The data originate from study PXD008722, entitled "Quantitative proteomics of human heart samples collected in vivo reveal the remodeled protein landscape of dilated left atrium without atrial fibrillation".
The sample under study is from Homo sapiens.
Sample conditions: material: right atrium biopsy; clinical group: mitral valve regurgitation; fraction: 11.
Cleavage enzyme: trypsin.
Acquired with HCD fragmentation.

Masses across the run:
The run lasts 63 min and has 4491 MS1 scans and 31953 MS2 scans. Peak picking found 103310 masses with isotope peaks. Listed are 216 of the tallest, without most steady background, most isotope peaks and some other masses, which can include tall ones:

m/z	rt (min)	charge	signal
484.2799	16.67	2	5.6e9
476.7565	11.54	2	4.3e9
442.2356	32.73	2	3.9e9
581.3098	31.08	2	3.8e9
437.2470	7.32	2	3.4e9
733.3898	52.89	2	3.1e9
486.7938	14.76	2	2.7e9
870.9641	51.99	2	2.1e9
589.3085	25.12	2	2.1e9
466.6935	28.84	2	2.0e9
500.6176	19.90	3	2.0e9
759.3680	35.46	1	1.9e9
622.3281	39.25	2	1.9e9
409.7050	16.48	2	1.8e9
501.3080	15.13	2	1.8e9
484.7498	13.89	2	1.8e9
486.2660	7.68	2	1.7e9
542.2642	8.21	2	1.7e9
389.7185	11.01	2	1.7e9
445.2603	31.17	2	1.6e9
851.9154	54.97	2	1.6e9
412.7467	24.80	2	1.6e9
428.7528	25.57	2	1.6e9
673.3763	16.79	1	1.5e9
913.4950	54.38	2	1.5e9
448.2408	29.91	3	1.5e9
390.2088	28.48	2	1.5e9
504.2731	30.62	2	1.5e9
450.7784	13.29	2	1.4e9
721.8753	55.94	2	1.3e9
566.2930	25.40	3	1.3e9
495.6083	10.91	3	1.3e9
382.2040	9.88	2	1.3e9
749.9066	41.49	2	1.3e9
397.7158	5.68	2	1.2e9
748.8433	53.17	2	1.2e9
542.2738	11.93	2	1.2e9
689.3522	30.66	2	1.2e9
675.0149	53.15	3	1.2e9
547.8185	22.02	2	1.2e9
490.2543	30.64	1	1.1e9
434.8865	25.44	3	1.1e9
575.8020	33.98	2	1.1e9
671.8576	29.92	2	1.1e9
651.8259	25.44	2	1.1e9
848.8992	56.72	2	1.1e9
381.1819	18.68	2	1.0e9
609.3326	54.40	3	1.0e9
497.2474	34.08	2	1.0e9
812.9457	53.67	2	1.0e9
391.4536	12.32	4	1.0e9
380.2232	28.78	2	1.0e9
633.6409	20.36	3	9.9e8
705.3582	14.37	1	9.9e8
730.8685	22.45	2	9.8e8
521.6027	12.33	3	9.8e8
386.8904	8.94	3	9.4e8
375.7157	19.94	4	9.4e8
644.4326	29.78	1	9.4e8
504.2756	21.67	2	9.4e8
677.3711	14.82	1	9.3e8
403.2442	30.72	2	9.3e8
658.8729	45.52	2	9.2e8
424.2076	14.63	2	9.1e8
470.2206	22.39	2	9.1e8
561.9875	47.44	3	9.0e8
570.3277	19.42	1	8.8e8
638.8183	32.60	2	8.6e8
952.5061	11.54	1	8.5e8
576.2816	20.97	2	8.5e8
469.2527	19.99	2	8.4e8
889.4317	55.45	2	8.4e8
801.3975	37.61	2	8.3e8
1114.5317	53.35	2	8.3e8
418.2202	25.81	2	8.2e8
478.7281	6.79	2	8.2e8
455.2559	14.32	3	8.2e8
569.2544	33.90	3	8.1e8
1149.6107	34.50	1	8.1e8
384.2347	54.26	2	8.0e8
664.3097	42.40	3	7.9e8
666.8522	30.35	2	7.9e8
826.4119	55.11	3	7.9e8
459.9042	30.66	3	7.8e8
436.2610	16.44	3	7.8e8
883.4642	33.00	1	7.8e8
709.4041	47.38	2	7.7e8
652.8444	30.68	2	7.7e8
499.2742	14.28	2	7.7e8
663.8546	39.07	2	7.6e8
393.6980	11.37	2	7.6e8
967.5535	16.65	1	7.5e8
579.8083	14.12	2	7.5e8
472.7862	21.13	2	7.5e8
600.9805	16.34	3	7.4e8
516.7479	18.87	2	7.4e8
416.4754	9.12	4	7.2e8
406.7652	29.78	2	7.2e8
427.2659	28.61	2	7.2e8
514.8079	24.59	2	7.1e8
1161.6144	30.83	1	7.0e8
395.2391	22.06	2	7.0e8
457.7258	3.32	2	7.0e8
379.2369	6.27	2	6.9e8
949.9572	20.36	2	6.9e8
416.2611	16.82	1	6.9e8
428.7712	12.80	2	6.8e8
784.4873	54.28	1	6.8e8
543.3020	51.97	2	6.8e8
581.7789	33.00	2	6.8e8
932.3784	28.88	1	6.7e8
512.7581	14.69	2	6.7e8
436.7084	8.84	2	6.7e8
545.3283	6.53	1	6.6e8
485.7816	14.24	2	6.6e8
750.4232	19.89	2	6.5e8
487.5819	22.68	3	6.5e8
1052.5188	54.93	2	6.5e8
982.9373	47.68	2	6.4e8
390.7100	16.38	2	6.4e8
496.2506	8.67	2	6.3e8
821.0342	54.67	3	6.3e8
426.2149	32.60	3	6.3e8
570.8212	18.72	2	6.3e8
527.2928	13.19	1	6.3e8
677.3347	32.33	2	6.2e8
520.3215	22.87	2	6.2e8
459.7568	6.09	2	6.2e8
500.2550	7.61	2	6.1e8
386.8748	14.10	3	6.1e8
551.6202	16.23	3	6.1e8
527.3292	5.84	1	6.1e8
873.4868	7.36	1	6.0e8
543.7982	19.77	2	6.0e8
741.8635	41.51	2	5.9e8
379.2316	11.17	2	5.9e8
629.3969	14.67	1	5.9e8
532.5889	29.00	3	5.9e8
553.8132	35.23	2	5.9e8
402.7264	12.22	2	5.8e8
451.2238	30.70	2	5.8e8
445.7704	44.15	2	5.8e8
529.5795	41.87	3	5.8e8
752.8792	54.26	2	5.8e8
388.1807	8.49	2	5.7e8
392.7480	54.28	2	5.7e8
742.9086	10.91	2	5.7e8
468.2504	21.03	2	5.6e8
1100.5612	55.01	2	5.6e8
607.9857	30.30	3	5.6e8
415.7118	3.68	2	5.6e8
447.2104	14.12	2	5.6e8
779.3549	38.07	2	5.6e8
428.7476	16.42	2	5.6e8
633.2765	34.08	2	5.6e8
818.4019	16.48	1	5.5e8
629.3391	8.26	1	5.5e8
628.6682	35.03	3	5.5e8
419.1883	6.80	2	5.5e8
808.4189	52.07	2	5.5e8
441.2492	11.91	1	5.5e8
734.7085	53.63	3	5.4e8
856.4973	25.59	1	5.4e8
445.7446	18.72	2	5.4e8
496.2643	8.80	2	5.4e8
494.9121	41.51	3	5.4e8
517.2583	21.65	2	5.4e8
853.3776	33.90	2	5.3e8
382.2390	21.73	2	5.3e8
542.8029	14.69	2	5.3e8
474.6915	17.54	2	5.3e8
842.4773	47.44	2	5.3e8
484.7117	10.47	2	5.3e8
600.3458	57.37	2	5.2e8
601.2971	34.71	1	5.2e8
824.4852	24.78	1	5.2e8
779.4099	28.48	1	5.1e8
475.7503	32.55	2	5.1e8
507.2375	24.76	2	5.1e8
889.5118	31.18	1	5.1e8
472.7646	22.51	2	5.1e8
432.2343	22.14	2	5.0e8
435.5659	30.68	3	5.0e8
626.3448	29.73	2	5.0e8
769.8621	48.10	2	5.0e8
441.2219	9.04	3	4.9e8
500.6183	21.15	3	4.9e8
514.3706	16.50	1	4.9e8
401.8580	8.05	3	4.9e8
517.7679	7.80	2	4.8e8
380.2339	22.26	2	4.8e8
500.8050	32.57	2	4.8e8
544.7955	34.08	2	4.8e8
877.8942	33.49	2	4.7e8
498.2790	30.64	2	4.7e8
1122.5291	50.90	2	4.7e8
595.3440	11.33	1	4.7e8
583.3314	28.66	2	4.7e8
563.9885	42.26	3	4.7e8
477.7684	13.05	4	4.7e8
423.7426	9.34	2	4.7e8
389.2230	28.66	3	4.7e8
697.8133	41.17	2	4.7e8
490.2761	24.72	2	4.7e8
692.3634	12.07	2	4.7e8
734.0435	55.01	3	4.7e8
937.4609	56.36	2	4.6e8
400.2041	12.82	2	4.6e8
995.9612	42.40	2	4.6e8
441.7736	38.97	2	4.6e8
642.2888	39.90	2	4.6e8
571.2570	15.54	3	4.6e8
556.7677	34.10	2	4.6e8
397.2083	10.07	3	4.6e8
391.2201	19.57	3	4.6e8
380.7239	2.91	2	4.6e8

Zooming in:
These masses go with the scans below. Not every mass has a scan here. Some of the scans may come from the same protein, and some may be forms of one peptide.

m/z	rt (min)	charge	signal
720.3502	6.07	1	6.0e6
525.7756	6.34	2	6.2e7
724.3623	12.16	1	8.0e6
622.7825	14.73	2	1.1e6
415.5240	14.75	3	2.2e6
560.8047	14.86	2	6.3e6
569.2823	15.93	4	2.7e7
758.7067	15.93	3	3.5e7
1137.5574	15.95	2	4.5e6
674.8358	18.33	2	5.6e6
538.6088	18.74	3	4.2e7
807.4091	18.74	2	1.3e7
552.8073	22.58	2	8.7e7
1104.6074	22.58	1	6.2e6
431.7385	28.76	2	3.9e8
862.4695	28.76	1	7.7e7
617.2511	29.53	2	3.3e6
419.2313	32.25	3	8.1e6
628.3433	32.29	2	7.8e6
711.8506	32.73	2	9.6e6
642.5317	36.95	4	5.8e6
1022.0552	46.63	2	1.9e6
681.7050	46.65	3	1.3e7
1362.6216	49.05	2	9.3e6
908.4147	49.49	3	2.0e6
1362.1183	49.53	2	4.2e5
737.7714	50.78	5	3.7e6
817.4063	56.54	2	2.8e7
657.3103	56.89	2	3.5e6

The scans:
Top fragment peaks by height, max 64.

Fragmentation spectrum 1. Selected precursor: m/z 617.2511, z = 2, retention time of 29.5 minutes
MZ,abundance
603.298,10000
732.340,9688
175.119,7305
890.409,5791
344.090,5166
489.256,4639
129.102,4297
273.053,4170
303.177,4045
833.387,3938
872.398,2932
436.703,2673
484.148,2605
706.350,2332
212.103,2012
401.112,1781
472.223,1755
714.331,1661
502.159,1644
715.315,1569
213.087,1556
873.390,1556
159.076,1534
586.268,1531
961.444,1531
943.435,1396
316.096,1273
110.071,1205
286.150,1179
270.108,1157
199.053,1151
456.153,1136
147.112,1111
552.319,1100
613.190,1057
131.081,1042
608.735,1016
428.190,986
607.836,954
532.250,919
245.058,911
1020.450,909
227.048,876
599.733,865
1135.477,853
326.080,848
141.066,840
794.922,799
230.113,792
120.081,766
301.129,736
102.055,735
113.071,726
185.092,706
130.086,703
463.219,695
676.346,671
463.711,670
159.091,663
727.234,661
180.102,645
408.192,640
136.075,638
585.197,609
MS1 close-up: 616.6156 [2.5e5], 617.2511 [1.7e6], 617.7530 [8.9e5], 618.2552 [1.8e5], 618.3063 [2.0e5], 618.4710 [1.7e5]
Sequences that fit:
  C(pyrocam)EAGTENWQR [more likely than not]
Protein: Myomesin-1 (MYOM1, P52179), if the peptide is right
Annotated peaks: imm. E (102.055); int(GT-CO) (131.081); int(GT-H2O) (141.066); int(GT) (159.076); imm. W (159.091); y1 (175.119); int(AGT-H2O) (212.103); int(AGT) (230.113); a2 (245.058); b2 (273.053); y2-NH3 (286.150); int(NW) (301.129); y2 (303.177); a3 (316.096); b3-H2O (326.080); b3 (344.090); b4 (401.112); y6-H2O²⁺ (408.192); y7-H2O²⁺ (436.703); b5-H2O (484.148); y3 (489.256); b5 (502.159); y4-NH3 (586.268); y4 (603.298); parent-NH3²⁺ (608.735); b6-H2O (613.190); y5-H2O (714.331); y5-NH3 (715.315); b7-H2O (727.234); y5 (732.340); y6 (833.387); y7-H2O (872.398); y7-NH3 (873.390); y7 (890.409); y8-H2O (943.435); y8 (961.444)

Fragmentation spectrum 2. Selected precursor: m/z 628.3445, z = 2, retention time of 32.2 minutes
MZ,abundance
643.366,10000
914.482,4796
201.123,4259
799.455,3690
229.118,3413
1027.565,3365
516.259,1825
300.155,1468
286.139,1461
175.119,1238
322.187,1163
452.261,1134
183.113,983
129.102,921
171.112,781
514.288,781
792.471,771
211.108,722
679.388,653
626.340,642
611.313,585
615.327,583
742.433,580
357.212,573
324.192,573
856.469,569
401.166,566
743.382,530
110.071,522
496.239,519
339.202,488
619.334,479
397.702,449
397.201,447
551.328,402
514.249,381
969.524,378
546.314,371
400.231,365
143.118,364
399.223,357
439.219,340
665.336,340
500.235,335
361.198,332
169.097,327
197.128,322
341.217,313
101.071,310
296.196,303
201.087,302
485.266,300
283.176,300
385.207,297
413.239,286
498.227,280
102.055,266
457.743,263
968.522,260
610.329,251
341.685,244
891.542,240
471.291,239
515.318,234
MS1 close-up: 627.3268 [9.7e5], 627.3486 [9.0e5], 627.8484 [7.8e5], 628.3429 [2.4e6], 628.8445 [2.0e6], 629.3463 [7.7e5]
Sequences that fit:
  EVIDGVPGKWR [almost certain]
Protein: Myomesin-1 (MYOM1, P52179)
Annotated peaks: a1 (102.055); y1 (175.119); int(VP) (197.128); a2 (201.123); b2-H2O (211.108); b2 (229.118); int(PGK) (283.176); int(IDG) (286.139); y5²⁺ (322.187); b3-H2O (324.192); y2 (361.198); int(VIDG) (385.207); y7²⁺ (400.231); b4-H2O (439.219); y8²⁺ (457.743); b5-H2O (496.239); b5 (514.249); y9²⁺ (514.288); y4 (546.314); parent-H2O²⁺ (619.334); y5-NH3 (626.340); y5 (643.366); y6 (742.433); y7 (799.455); y8 (914.482); y9 (1027.565)
Probably mixed in: VAEVLQVPPM(ox)R (2+, m/z 627.85): b2 (171.112); b3 (300.155); b4 (399.223); y4 (516.259); y5 (615.327); y6 (743.382); y7 (856.469)

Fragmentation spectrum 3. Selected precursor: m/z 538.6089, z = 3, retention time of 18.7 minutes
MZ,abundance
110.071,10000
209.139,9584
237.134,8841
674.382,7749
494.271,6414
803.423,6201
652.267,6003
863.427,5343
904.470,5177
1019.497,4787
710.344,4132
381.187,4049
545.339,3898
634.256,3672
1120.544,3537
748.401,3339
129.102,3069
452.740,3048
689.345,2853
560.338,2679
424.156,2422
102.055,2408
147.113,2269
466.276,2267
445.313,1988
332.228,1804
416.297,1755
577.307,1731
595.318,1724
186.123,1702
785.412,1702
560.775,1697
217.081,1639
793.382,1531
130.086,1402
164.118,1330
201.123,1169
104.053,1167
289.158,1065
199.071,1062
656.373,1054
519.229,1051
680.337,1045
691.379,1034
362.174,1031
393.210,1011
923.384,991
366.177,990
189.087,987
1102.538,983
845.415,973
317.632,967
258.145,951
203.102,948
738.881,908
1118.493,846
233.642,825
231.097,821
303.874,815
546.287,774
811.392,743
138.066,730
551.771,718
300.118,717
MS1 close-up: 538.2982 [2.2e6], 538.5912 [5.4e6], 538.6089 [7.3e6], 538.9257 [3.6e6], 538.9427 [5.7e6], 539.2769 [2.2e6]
Sequences that fit:
  HVSGITDTEEERIK [almost certain]
Protein: Myomesin-1 (MYOM1, P52179)
Annotated peaks: imm. E (102.055); imm. H (110.071); y1-H2O (129.102); y1-NH3 (130.086); y1 (147.113); int(TD-CO) (189.087); int(TD-H2O) (199.071); int(TE-CO) (203.102); a2 (209.139); int(TD) (217.081); int(TE) (231.097); b2 (237.134); int(SGI) (258.145); b6-H2O²⁺ (289.158); b4 (381.187); y6-H2O²⁺ (393.210); y3 (416.297); y7²⁺ (452.740); a5 (466.276); b5 (494.271); y4 (545.339); y9-H2O²⁺ (551.771); y9²⁺ (560.775); b6-H2O (577.307); b6 (595.318); y5-H2O (656.373); y5 (674.382); y12-H2O²⁺ (680.337); y12²⁺ (689.345); b7 (710.344); y13²⁺ (738.881); y6-H2O (785.412); b8-H2O (793.382); y6 (803.423); b8 (811.392); y7 (904.470); y8 (1019.497); y9-H2O (1102.538); y9 (1120.544)
Probably mixed in: EVHGNDVDGMDLGKK (3+, m/z 538.59): y3 (332.228); b3 (366.177); y4 (445.313); y5 (560.338); b6 (652.267); y6 (691.379); y7 (748.401); y8 (863.427); b9 (923.384)

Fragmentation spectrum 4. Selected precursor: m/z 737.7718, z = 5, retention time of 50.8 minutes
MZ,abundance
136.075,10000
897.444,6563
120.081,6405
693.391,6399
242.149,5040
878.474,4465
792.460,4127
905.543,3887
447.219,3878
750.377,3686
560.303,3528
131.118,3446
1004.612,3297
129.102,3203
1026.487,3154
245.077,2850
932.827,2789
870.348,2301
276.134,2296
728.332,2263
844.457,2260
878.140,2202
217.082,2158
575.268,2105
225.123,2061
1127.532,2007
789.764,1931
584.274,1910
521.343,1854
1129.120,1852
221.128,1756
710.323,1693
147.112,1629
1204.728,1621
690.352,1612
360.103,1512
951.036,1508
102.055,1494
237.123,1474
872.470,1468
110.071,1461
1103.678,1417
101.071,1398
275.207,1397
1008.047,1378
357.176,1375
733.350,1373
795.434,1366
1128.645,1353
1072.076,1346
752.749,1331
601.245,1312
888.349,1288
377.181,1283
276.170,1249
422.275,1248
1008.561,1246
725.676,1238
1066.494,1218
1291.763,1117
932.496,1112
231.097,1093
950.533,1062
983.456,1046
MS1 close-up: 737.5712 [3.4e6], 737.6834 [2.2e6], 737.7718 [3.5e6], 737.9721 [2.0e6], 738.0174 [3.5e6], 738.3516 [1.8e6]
Sequences that fit:
  LQDEDEGTYTFQLQDGKATNHSTVVLVGDVFKK at M+2 [almost certain]
Protein: Myomesin-1 (MYOM1, P52179)
Annotated peaks: imm. Q (101.071); imm. E (102.055); imm. H (110.071); imm. F (120.081); y1-H2O (129.102); imm. Y (136.075); y1 (147.112); int(DE-CO) (217.082); b2-NH3 (225.123); b2 (242.149); int(DE) (245.077); y2 (275.207); int(FQ) (276.134); int(FK) (276.170); b3 (357.176); int(DED) (360.103); int(TFQ) (377.181); y3 (422.275); y4 (521.343); b5 (601.245); y6 (693.391); y21³⁺ (752.749); y7 (792.460); y22³⁺ (795.434); y23³⁺ (844.457); b8-H2O (870.348); y24³⁺ (878.140); y24³⁺ iso1 (878.474); b8 (888.349); y8 (905.543); y25³⁺ (932.496); y25³⁺ iso1 (932.827); y18²⁺ (950.533); y18²⁺ iso1 (951.036); y9 (1004.612); y19²⁺ (1008.047); y20²⁺ (1072.076); y10 (1103.678); y11 (1204.728); y12 (1291.763)

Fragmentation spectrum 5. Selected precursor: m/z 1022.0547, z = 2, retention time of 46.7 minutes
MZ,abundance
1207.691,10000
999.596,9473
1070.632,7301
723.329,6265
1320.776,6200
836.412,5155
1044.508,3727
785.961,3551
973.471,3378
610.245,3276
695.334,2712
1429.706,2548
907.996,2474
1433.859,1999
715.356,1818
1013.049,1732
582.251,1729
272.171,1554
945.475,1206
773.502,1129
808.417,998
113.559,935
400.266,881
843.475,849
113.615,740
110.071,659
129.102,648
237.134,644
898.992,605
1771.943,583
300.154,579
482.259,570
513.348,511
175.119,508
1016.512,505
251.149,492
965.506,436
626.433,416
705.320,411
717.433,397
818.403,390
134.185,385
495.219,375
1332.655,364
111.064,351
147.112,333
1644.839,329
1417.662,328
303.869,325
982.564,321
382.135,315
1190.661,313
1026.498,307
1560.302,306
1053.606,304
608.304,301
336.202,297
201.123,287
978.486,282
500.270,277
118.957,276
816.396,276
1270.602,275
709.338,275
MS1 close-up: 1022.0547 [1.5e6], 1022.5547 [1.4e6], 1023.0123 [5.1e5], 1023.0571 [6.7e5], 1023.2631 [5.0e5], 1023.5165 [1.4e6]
Sequences that fit:
  LN(deam)EDHLLHAPEFIIKPR [almost certain]
Protein: Myomesin-1 (MYOM1, P52179)
Annotated peaks: imm. H (110.071); y1 (175.119); a2 (201.123); int(HL) (251.149); y2 (272.171); int(EDH) (382.135); y3 (400.266); int(EDHL) (495.219); y4 (513.348); a5 (582.251); b5 (610.245); y5 (626.433); a6 (695.334); b6-H2O (705.320); b12²⁺ (709.338); y12²⁺ (717.433); b6 (723.329); y6 (773.502); y13²⁺ (785.961); a7 (808.417); b7-H2O (818.403); b7 (836.412); y14²⁺ (843.475); y15-H2O²⁺ (898.992); y15²⁺ (907.996); a8 (945.475); y16²⁺ (965.506); b8 (973.471); y8-NH3 (982.564); y8 (999.596); parent-H2O²⁺ (1013.049); a9 (1016.512); b9-H2O (1026.498); b9 (1044.508); y9-NH3 (1053.606); y9 (1070.632); y10-NH3 (1190.661); y10 (1207.691); b11 (1270.602); y11 (1320.776); b12 (1417.662); y12 (1433.859); b15 (1771.943)

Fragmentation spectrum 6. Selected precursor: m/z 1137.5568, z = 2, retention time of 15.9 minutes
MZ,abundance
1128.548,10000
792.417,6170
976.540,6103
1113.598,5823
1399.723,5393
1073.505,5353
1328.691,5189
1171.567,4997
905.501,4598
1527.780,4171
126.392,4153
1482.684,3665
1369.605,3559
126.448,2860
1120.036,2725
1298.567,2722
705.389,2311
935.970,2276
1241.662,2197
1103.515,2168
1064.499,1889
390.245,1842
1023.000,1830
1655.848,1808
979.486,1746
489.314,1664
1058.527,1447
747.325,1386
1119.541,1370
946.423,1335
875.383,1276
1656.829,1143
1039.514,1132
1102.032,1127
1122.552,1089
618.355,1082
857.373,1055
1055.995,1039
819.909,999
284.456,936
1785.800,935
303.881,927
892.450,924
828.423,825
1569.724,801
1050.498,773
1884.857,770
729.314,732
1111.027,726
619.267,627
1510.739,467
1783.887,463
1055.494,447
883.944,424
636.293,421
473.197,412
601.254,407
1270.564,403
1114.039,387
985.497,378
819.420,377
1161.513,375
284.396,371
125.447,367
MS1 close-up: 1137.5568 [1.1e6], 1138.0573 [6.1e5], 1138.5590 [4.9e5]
Sequences that fit:
  ASASSSQQQASQHALSSEVSRK [almost certain]
Protein: Myomesin-1 (MYOM1, P52179)
Annotated peaks: y3 (390.245); b6-H2O (473.197); y4 (489.314); b7-H2O (601.254); y5 (618.355); b7 (619.267); y6 (705.389); b8-H2O (729.314); b8 (747.325); y7 (792.417); y15-H2O²⁺ (819.420); y15-NH3²⁺ (819.909); y15²⁺ (828.423); b9-H2O (857.373); b9 (875.383); y16-NH3²⁺ (883.944); y16²⁺ (892.450); y8 (905.501); y17²⁺ (935.970); b10 (946.423); y9 (976.540); y18²⁺ (979.486); y19²⁺ (1023.000); b21-H2O²⁺ (1055.494); b21-NH3²⁺ (1055.995); y20²⁺ (1058.527); b21²⁺ (1064.499); y21²⁺ (1102.032); y10 (1113.598); parent-H2O²⁺ (1128.548); b12 (1161.513); y11 (1241.662); b13 (1298.567); y12 (1328.691); b14 (1369.605); y13 (1399.723); b15 (1482.684); y14-NH3 (1510.739); y14 (1527.780); b16 (1569.724); y15 (1655.848); y16 (1783.887); b18 (1785.800); b19 (1884.857)

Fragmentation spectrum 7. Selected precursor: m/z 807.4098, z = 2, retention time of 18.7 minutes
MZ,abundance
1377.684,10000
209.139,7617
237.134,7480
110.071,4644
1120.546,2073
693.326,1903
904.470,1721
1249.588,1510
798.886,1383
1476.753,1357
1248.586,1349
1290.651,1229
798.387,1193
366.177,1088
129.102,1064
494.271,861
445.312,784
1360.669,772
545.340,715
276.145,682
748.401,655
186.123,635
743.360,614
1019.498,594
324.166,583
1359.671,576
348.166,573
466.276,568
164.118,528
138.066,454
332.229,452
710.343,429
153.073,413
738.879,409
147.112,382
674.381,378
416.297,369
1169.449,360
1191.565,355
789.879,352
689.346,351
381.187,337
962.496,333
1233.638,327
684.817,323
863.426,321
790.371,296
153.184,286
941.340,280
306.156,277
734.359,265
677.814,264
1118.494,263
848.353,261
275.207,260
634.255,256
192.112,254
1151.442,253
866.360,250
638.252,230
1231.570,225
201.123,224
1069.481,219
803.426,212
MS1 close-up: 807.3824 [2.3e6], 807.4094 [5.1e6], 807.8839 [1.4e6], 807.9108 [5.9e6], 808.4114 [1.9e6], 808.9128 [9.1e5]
Same neutral mass as scan 3, at another charge and at about the same time. Recurring here: that scan's y4, y5, y6, y7, y8, y9, y12²⁺ and y13²⁺.
Sequences that fit:
  HVSGITDTEEERIK [almost certain]
Protein: Myomesin-1 (MYOM1, P52179)
Annotated peaks: imm. H (110.071); y1-H2O (129.102); y1 (147.112); a2 (209.139); b2 (237.134); b3-H2O (306.156); b3 (324.166); b4 (381.187); y3 (416.297); a5 (466.276); b5 (494.271); y4 (545.340); y5 (674.381); b12²⁺ (677.814); y12²⁺ (689.346); b7 (710.343); b13²⁺ (734.359); y13²⁺ (738.879); y6 (803.426); y7 (904.470); y8 (1019.498); b10 (1069.481); y9 (1120.546); y10 (1233.638); y11 (1290.651); y12-H2O (1359.671); y12-H2O iso1 (1360.669); y12 (1377.684); y13 (1476.753)

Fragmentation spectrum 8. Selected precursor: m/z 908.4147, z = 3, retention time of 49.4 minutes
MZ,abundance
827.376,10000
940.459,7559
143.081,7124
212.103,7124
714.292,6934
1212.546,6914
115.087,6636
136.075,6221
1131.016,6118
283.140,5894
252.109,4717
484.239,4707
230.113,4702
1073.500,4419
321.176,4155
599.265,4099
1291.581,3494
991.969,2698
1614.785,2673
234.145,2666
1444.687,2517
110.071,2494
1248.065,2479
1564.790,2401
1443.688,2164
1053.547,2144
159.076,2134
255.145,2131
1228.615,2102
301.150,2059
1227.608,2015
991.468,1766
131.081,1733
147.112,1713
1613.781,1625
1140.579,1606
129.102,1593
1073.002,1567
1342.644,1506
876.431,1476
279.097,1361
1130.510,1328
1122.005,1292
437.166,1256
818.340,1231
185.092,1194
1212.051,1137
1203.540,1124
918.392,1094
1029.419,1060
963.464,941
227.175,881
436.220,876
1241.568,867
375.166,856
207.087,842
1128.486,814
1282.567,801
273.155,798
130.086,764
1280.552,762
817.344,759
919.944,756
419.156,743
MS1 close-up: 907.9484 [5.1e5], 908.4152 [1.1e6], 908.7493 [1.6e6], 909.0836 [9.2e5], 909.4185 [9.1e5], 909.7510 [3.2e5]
Sequences that fit:
  AASAYDYGSSHGLTDSSLLLDDYSSK [almost certain]
Protein: Myomesin-1 (MYOM1, P52179)
Annotated peaks: imm. H (110.071); a2 (115.087); y1-H2O (129.102); y1-NH3 (130.086); int(AS-CO) (131.081); imm. Y (136.075); b2 (143.081); y1 (147.112); int(AS) (159.076); b3-H2O (212.103); int(LL) (227.175); b3 (230.113); y2 (234.145); a4 (273.155); int(YD) (279.097); b4-H2O (283.140); b4 (301.150); y3 (321.176); int(SAYD) (437.166); y4 (484.239); y5 (599.265); y6 (714.292); y7 (827.376); y8 (940.459); y19²⁺ (991.468); y19²⁺ iso1 (991.969); y9 (1053.547); y20²⁺ (1073.002); y21-NH3²⁺ (1122.005); y21²⁺ (1130.510); y10 (1140.579); y22-NH3²⁺ (1203.540); y22²⁺ (1212.051); y11 (1227.608); y11 iso1 (1228.615); b13 (1280.552); y24-NH3²⁺ (1282.567); y12 (1342.644); y13 (1443.688); y13 iso1 (1444.687); y15 (1613.781); y15 iso1 (1614.785)

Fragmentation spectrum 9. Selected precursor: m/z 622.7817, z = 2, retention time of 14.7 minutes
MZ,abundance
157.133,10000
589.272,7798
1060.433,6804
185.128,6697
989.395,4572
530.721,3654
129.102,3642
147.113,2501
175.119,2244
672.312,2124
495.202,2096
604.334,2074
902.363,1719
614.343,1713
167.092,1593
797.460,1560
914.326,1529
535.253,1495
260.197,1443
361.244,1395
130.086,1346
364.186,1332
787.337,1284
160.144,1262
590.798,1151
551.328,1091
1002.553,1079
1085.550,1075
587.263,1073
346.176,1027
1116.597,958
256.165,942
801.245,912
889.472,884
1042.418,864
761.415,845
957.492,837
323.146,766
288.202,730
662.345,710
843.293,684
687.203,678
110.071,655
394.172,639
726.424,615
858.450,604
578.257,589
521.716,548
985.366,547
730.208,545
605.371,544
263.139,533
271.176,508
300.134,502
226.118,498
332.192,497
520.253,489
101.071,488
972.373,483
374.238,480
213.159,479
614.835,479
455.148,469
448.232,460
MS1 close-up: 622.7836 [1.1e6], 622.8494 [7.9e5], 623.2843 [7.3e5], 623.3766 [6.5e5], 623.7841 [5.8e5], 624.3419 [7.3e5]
Sequences that fit:
  ALASDDHC(cam)N(deam)LK [almost certain]
Protein: Myomesin-1 (MYOM1, P52179)
Annotated peaks: imm. H (110.071); y1-H2O (129.102); y1-NH3 (130.086); y1 (147.113); a2 (157.133); b2 (185.128); b3 (256.165); y2 (260.197); y6²⁺ (394.172); int(SDDH) (455.148); y8²⁺ (495.202); y9-H2O²⁺ (521.716); y9²⁺ (530.721); y4 (535.253); y10-H2O²⁺ (578.257); y10²⁺ (587.263); y5 (672.312); y6 (787.337); y7 (902.363); y8-NH3 (972.373); b9 (985.366); y8 (989.395); y9-H2O (1042.418); y9 (1060.433)

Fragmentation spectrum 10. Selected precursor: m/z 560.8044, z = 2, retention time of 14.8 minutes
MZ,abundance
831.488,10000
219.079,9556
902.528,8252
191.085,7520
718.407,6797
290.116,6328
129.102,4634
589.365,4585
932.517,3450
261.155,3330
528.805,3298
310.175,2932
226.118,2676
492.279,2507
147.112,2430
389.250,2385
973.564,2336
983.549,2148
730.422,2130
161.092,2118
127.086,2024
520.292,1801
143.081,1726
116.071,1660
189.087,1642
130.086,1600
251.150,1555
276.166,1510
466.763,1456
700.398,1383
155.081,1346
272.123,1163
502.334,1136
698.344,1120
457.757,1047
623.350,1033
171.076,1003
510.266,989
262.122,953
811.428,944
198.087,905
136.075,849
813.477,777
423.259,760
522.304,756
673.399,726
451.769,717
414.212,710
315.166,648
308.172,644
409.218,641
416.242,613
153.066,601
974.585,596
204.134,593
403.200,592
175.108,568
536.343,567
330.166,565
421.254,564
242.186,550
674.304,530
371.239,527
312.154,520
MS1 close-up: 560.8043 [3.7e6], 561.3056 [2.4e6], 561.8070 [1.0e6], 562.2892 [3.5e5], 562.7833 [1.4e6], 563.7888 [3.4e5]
Sequences that fit:
  M(ox)AALESLKGGK [almost certain]
Protein: Myomesin-1 (MYOM1, P52179)
Annotated peaks: y1-H2O (129.102); y1-NH3 (130.086); int(AA) (143.081); y1 (147.112); b2-CH4SO (155.081); a2 (191.085); y2 (204.134); b2 (219.079); b3-CH4SO (226.118); int(LK) (242.186); y3 (261.155); a3 (262.122); b3 (290.116); int(LES-H2O) (312.154); int(LES) (330.166); y4-H2O (371.239); y4 (389.250); b4 (403.200); y9²⁺ (451.769); y5 (502.334); parent-CH4SO²⁺ (528.805); y6 (589.365); y7-H2O (700.398); y7 (718.407); y8-H2O (813.477); y8 (831.488); y9 (902.528); y10 (973.564)

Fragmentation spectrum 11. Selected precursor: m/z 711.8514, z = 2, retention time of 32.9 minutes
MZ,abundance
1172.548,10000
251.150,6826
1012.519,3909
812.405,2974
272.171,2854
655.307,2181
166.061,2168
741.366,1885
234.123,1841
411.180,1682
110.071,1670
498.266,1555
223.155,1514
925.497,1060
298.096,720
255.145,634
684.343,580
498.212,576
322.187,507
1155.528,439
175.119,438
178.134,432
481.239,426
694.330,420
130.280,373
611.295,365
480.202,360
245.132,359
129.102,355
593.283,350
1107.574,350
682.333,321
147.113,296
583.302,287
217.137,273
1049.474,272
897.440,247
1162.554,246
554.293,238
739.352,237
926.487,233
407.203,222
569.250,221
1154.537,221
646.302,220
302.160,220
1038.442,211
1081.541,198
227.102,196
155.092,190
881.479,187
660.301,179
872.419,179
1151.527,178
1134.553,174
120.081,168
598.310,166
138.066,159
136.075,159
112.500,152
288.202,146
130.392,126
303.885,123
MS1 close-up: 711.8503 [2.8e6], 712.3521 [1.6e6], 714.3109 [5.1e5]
Sequences that fit:
  LHC(cam)SIAGWPEPR [almost certain]
Protein: Myomesin-1 (MYOM1, P52179)
Annotated peaks: imm. H (110.071); y1 (175.119); a2 (223.155); int(PE) (227.102); b2 (251.150); y2-NH3 (255.145); y2 (272.171); int(HC(cam)) (298.096); b3 (411.180); b4-H2O (480.202); y4-NH3 (481.239); b4 (498.212); y4 (498.266); a5 (583.302); b5-H2O (593.283); b5 (611.295); y11-H2O²⁺ (646.302); y11²⁺ (655.307); b6 (682.333); y5 (684.343); b7 (739.352); y6 (741.366); y7 (812.405); y9 (1012.519); b10 (1151.527); y10-H2O (1154.537); y10-NH3 (1155.528); y10 (1172.548)

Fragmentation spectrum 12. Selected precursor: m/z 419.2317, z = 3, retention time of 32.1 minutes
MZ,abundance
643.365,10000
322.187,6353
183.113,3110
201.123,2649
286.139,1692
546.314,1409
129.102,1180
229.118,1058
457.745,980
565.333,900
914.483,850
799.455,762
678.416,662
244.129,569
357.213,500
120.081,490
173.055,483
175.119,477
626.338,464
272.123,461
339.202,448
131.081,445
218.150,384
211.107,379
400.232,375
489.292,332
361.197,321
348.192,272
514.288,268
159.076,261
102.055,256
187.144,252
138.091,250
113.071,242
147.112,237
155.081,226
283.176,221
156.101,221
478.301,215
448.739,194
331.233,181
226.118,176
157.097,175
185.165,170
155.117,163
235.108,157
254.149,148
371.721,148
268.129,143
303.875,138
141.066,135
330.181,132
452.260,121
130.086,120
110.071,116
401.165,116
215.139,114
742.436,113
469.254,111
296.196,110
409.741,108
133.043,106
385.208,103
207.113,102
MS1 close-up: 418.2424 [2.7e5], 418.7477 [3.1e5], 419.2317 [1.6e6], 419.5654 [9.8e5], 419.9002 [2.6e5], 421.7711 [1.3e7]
Same neutral mass as scan 2, at another charge and at about the same time. Recurring here: scan 2's y5, y5²⁺, y6, y7, y7²⁺, y8, y8²⁺ and y9²⁺.
Sequences that fit:
  EVIDGVPGKWR [almost certain]
Protein: Myomesin-1 (MYOM1, P52179)
Annotated peaks: a1 (102.055); int(GV-CO) (129.102); int(PG) (155.081); int(GV) (157.097); int(DG) (173.055); y1 (175.119); a2 (201.123); b2-H2O (211.107); b2 (229.118); int(GVP) (254.149); int(DGV) (272.123); int(PGK) (283.176); int(IDG) (286.139); y5²⁺ (322.187); y2 (361.197); y6²⁺ (371.721); int(VIDG) (385.208); y7²⁺ (400.232); y8-H2O²⁺ (448.739); y8²⁺ (457.745); int(PGKW) (469.254); y3 (489.292); y9²⁺ (514.288); y4 (546.314); y5-NH3 (626.338); y5 (643.365); y6 (742.436); y7 (799.455); y8 (914.483)

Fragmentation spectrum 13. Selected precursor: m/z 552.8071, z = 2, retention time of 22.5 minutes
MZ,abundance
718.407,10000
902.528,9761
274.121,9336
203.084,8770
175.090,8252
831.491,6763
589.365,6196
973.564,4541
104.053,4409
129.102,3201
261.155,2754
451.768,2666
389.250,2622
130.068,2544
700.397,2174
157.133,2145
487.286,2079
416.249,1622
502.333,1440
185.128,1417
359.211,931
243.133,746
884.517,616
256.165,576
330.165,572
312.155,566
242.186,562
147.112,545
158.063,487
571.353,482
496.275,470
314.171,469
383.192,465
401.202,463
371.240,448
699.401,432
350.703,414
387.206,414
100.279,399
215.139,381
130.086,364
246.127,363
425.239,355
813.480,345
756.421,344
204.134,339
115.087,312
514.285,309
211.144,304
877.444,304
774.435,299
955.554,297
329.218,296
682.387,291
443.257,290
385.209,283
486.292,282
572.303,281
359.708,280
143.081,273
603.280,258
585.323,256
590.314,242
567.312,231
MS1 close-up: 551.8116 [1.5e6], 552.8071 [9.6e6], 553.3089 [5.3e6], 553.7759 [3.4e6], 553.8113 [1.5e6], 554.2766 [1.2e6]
Relative to scan 10, the neutral mass is about 15.99 Da lighter. Recurring here: that scan's y4, y5, y6, y7, y8, y9, y9²⁺ and y10. Moved by the same mass: that scan's b2 to 203.084, b3 to 274.121, b4 to 387.206.
Sequences that fit:
  MAALESLKGGK [almost certain]
Protein: Myomesin-1 (MYOM1, P52179)
Annotated peaks: imm. M (104.053); int(AA-CO) (115.087); y1-H2O (129.102); y1-NH3 (130.086); int(AA) (143.081); y1 (147.112); int(AL-CO) (157.133); a2 (175.090); int(AL) (185.128); b2 (203.084); y2 (204.134); int(LE-CO) (215.139); int(LK) (242.186); int(LE) (243.133); a3 (246.127); int(AAL) (256.165); y3 (261.155); b3 (274.121); int(LES-H2O) (312.155); int(ALE) (314.171); int(SLK) (329.218); int(LES) (330.165); y7-H2O²⁺ (350.703); a4 (359.211); y7²⁺ (359.708); y4-H2O (371.240); int(AALE) (385.209); b4 (387.206); y4 (389.250); int(ALES) (401.202); y8²⁺ (416.249); y9-NH3²⁺ (443.257); y9²⁺ (451.768); y10²⁺ (487.286); y5 (502.333); y6-H2O (571.353); y6 (589.365); b6 (603.280); y7-H2O (700.397); y7 (718.407); y8-H2O (813.480); y8 (831.491); y9-H2O (884.517); y9 (902.528); y10-H2O (955.554); y10 (973.564)

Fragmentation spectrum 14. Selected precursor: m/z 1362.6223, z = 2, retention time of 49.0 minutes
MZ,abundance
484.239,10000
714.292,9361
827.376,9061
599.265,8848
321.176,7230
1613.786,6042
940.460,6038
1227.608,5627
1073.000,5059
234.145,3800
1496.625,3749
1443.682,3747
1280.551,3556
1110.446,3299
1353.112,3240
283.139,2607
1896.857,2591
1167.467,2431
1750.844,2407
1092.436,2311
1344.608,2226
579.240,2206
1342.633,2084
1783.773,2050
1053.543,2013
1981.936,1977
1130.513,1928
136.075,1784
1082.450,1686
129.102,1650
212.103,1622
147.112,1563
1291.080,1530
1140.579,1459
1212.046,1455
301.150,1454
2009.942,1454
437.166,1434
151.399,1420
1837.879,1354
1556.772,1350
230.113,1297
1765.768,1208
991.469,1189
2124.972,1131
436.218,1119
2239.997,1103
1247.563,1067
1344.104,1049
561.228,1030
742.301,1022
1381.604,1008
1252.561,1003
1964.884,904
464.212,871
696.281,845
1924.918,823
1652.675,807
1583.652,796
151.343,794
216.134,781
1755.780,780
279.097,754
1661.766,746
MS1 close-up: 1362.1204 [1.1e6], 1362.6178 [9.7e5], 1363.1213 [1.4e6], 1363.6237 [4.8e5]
Sequences that fit:
  AASAYDYGSSHGLTDSSLLLDDYSSK at M+1 [almost certain]
Protein: Myomesin-1 (MYOM1, P52179)
Annotated peaks: y1-H2O (129.102); imm. Y (136.075); y1 (147.112); b3-H2O (212.103); y2-H2O (216.134); b3 (230.113); y2 (234.145); int(YD) (279.097); b4-H2O (283.139); b4 (301.150); y3 (321.176); a5 (436.218); int(SAYD) (437.166); b5 (464.212); y4 (484.239); b6-H2O (561.228); b6 (579.240); y5 (599.265); y6-H2O (696.281); y6 (714.292); b7 (742.301); y7 (827.376); y8 (940.460); y19²⁺ (991.469); y9 (1053.543); y20²⁺ (1073.000); a11 (1082.450); b11-H2O (1092.436); b11 (1110.446); y21²⁺ (1130.513); y10 (1140.579); b12 (1167.467); y22²⁺ (1212.046); y11 (1227.608); y23²⁺ (1247.563); a13 (1252.561); b13 (1280.551); y24²⁺ (1291.080); y12 (1342.633); parent-H2O²⁺ (1353.112); b14 (1381.604); y13 (1443.682); b15 (1496.625); y14 (1556.772); b16 (1583.652); y15 (1613.786); b17-H2O (1652.675); y16 (1750.844); a18 (1755.780); b18-H2O (1765.768); b18 (1783.773); y17 (1837.879); b19 (1896.857); y18 (1924.918); y19 (1981.936); b20 (2009.942); b21 (2124.972); b22 (2239.997)

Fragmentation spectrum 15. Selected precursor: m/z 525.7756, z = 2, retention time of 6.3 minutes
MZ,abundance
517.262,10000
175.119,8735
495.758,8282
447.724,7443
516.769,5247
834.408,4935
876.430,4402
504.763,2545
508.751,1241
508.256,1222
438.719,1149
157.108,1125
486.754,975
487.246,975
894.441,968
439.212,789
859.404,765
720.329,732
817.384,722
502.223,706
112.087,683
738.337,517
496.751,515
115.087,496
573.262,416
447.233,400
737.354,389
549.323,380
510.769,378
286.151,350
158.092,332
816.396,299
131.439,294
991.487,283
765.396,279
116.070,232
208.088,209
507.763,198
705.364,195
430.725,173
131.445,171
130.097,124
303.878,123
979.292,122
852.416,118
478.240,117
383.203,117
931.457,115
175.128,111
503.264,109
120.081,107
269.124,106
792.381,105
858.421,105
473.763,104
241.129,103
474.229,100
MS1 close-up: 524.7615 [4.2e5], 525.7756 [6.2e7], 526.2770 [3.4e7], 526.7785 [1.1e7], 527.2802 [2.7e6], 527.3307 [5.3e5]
Sequences that fit:
  RESEAFRR [almost certain]
Protein: Myomesin-1 (MYOM1, P52179)
Annotated peaks: imm. R-NH3 (112.087); imm. F (120.081); y1-H2O (157.108); y1-NH3 (158.092); y1 (175.119); b2-NH3 (269.124); b2 (286.151); y6²⁺ (383.203); b7²⁺ (438.719); y7-NH3²⁺ (439.212); y7²⁺ (447.724); a4 (474.229); b4 (502.223); parent-H2O²⁺ (516.769); parent-NH3²⁺ (517.262); y4 (549.323); b5 (573.262); b6 (720.329); y6 (765.396); b7-H2O (858.421); b7-NH3 (859.404); b7 (876.430); y7 (894.441)

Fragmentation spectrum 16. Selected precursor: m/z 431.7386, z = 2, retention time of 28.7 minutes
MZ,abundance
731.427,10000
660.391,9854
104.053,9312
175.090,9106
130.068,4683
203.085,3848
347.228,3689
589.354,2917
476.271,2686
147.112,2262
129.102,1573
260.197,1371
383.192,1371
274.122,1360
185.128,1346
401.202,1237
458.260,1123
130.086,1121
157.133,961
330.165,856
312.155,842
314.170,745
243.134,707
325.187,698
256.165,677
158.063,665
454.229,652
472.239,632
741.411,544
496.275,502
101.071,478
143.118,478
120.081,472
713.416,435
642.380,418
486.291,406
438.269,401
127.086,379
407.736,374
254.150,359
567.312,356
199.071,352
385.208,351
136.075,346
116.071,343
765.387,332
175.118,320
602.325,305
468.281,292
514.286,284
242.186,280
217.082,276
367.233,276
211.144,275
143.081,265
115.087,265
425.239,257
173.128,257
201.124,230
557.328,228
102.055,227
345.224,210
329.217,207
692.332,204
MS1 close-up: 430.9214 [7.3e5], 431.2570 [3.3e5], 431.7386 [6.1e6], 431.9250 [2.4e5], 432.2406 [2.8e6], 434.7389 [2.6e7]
Relative to scan 13, the neutral mass is about 242.14 Da lighter. The peaks in common include that scan's b2, b3 and y1. Shifted by that mass: scan 13's y5 to 260.197 (y2 here), y6 to 347.228 (y3 here), y7 to 476.271 (y4 here), y8 to 589.354 (y5 here), y9 to 660.391 (y6 here).
Sequences that fit:
  MAALESLK [almost certain]
Protein: Myomesin-1 (MYOM1, P52179)
Annotated peaks: imm. E (102.055); imm. M (104.053); int(AA-CO) (115.087); y1-H2O (129.102); y1-NH3 (130.086); int(AA) (143.081); y1 (147.112); int(AL-CO) (157.133); int(SL-CO) (173.128); a2 (175.090); int(AL) (185.128); int(ES-H2O) (199.071); int(SL) (201.124); b2 (203.085); int(ES) (217.082); y2-H2O (242.186); int(LE) (243.134); int(AAL) (256.165); y2 (260.197); b3 (274.122); int(LES-H2O) (312.155); int(ALE) (314.170); y3-H2O (329.217); int(LES) (330.165); y3 (347.228); int(AALE) (385.208); int(ALES) (401.202); y4-H2O (458.260); y4 (476.271); y5 (589.354); y6-H2O (642.380); y6 (660.391); y7-H2O (713.416); y7 (731.427)

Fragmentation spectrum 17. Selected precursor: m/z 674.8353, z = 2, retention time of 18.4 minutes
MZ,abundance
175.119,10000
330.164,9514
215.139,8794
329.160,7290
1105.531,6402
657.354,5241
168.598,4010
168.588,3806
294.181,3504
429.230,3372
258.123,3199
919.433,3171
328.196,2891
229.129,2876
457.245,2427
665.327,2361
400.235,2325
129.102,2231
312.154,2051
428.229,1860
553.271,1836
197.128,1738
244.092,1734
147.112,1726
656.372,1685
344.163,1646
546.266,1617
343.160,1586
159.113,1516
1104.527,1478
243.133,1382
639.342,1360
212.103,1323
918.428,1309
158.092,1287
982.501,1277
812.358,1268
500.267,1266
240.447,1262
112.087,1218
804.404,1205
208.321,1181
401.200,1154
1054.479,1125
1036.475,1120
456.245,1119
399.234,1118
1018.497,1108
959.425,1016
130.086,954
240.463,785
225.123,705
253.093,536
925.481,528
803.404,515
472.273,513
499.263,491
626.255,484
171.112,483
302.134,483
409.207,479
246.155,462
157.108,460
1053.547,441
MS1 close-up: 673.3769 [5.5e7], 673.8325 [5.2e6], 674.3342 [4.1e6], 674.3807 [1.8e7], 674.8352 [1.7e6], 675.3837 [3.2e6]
Sequences that fit:
  EISVDEKHDFK at M+2 [almost certain]
Protein: Myomesin-1 (MYOM1, P52179)
Annotated peaks: y1-H2O (129.102); y1-NH3 (130.086); y1 (147.112); a2 (215.139); b2-H2O (225.123); b2 (243.133); y2 (294.181); int(SVD) (302.134); b3-H2O (312.154); b3 (330.164); b7²⁺ (401.200); y3 (409.207); b4 (429.230); y4 (546.266); y6 (803.404); y6 iso1 (804.404); y7 (918.428); y7 iso1 (919.433); y9 (1104.527); y9 iso1 (1105.531)

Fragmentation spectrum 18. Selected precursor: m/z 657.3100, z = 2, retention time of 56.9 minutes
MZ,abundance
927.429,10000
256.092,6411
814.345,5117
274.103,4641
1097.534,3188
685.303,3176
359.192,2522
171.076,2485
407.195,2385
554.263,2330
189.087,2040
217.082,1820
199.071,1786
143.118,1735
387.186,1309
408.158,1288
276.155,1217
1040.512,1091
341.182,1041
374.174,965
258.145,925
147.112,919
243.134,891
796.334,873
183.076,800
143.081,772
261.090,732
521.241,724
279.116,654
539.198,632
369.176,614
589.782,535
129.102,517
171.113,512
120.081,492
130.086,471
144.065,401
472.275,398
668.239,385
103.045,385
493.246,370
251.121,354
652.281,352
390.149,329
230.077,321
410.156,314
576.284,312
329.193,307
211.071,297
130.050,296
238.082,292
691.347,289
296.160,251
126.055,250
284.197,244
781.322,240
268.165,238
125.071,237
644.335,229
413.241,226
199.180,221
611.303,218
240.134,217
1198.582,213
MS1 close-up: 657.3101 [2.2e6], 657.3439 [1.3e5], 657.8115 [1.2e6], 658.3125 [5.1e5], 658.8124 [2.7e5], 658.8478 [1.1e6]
Sequences that fit:
  N(deam)TGIIEMFMEK [almost certain]
Protein: Myomesin-1 (MYOM1, P52179)
Annotated peaks: imm. F (120.081); y1-H2O (129.102); y1-NH3 (130.086); int(GI-CO) (143.118); y1 (147.112); int(GI) (171.113); a2 (189.087); b2-H2O (199.071); b2 (217.082); int(IE) (243.134); int(MF-CO) (251.121); b3-H2O (256.092); y2-H2O (258.145); int(EM) (261.090); b3 (274.103); y2 (276.155); int(MF) (279.116); int(GII) (284.197); a4 (359.192); b4-H2O (369.176); int(IEM) (374.174); b4 (387.186); int(EMF-H2O) (390.149); y3 (407.195); int(EMF) (408.158); int(MFM) (410.156); int(GIIE) (413.241); int(IEMF) (521.241); int(EMFM) (539.198); y4 (554.263); b6-H2O (611.303); y5 (685.303); y6-H2O (796.334); y6 (814.345); y7 (927.429); y8 (1040.512); y9 (1097.534); y10 (1198.582)

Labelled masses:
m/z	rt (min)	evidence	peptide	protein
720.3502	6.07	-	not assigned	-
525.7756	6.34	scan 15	RESEAFRR	MYOM1
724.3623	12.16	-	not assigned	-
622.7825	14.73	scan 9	ALASDDHC(cam)N(deam)LK	MYOM1
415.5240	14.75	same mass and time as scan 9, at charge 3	ALASDDHC(cam)N(deam)LK	MYOM1
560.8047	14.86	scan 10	M(ox)AALESLKGGK	MYOM1
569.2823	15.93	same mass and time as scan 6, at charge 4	ASASSSQQQASQHALSSEVSRK	MYOM1
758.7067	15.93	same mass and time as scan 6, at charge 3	ASASSSQQQASQHALSSEVSRK	MYOM1
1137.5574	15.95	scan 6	ASASSSQQQASQHALSSEVSRK	MYOM1
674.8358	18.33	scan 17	EISVDEKHDFK at M+2	MYOM1
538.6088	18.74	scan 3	HVSGITDTEEERIK	MYOM1
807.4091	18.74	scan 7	HVSGITDTEEERIK	MYOM1
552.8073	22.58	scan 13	MAALESLKGGK	MYOM1
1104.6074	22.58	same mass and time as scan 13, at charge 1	MAALESLKGGK	MYOM1
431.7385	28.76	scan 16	MAALESLK	MYOM1
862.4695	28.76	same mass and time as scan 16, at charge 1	MAALESLK	MYOM1
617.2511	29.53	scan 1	C(pyrocam)EAGTENWQR (uncertain)	MYOM1, if the peptide is right
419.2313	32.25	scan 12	EVIDGVPGKWR	MYOM1
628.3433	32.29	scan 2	EVIDGVPGKWR	MYOM1
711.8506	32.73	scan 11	LHC(cam)SIAGWPEPR	MYOM1
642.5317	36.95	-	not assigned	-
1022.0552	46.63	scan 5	LN(deam)EDHLLHAPEFIIKPR	MYOM1
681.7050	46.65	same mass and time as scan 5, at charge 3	LN(deam)EDHLLHAPEFIIKPR	MYOM1
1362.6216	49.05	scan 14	AASAYDYGSSHGLTDSSLLLDDYSSK at M+1	MYOM1
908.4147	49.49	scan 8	AASAYDYGSSHGLTDSSLLLDDYSSK	MYOM1
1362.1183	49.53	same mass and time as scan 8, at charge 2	AASAYDYGSSHGLTDSSLLLDDYSSK	MYOM1
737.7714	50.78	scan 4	LQDEDEGTYTFQLQDGKATNHSTVVLVGDVFKK at M+2	MYOM1
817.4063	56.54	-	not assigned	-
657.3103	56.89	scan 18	N(deam)TGIIEMFMEK	MYOM1

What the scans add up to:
- Scans 2, 3, 4, 5, 6, 7, 8, 9, 10, 11, 12, 13, 14, 15, 16, 17 and 18: 13 peptides of Myomesin-1 (MYOM1, P52179). These scans cover residues 56-111, 147-160, 268-284, 296-307, 974-984, 1297-1340, 1397-1407, 1612-1622 and 1672-1682 of its 1685 residues. Scan 1 may belong here too.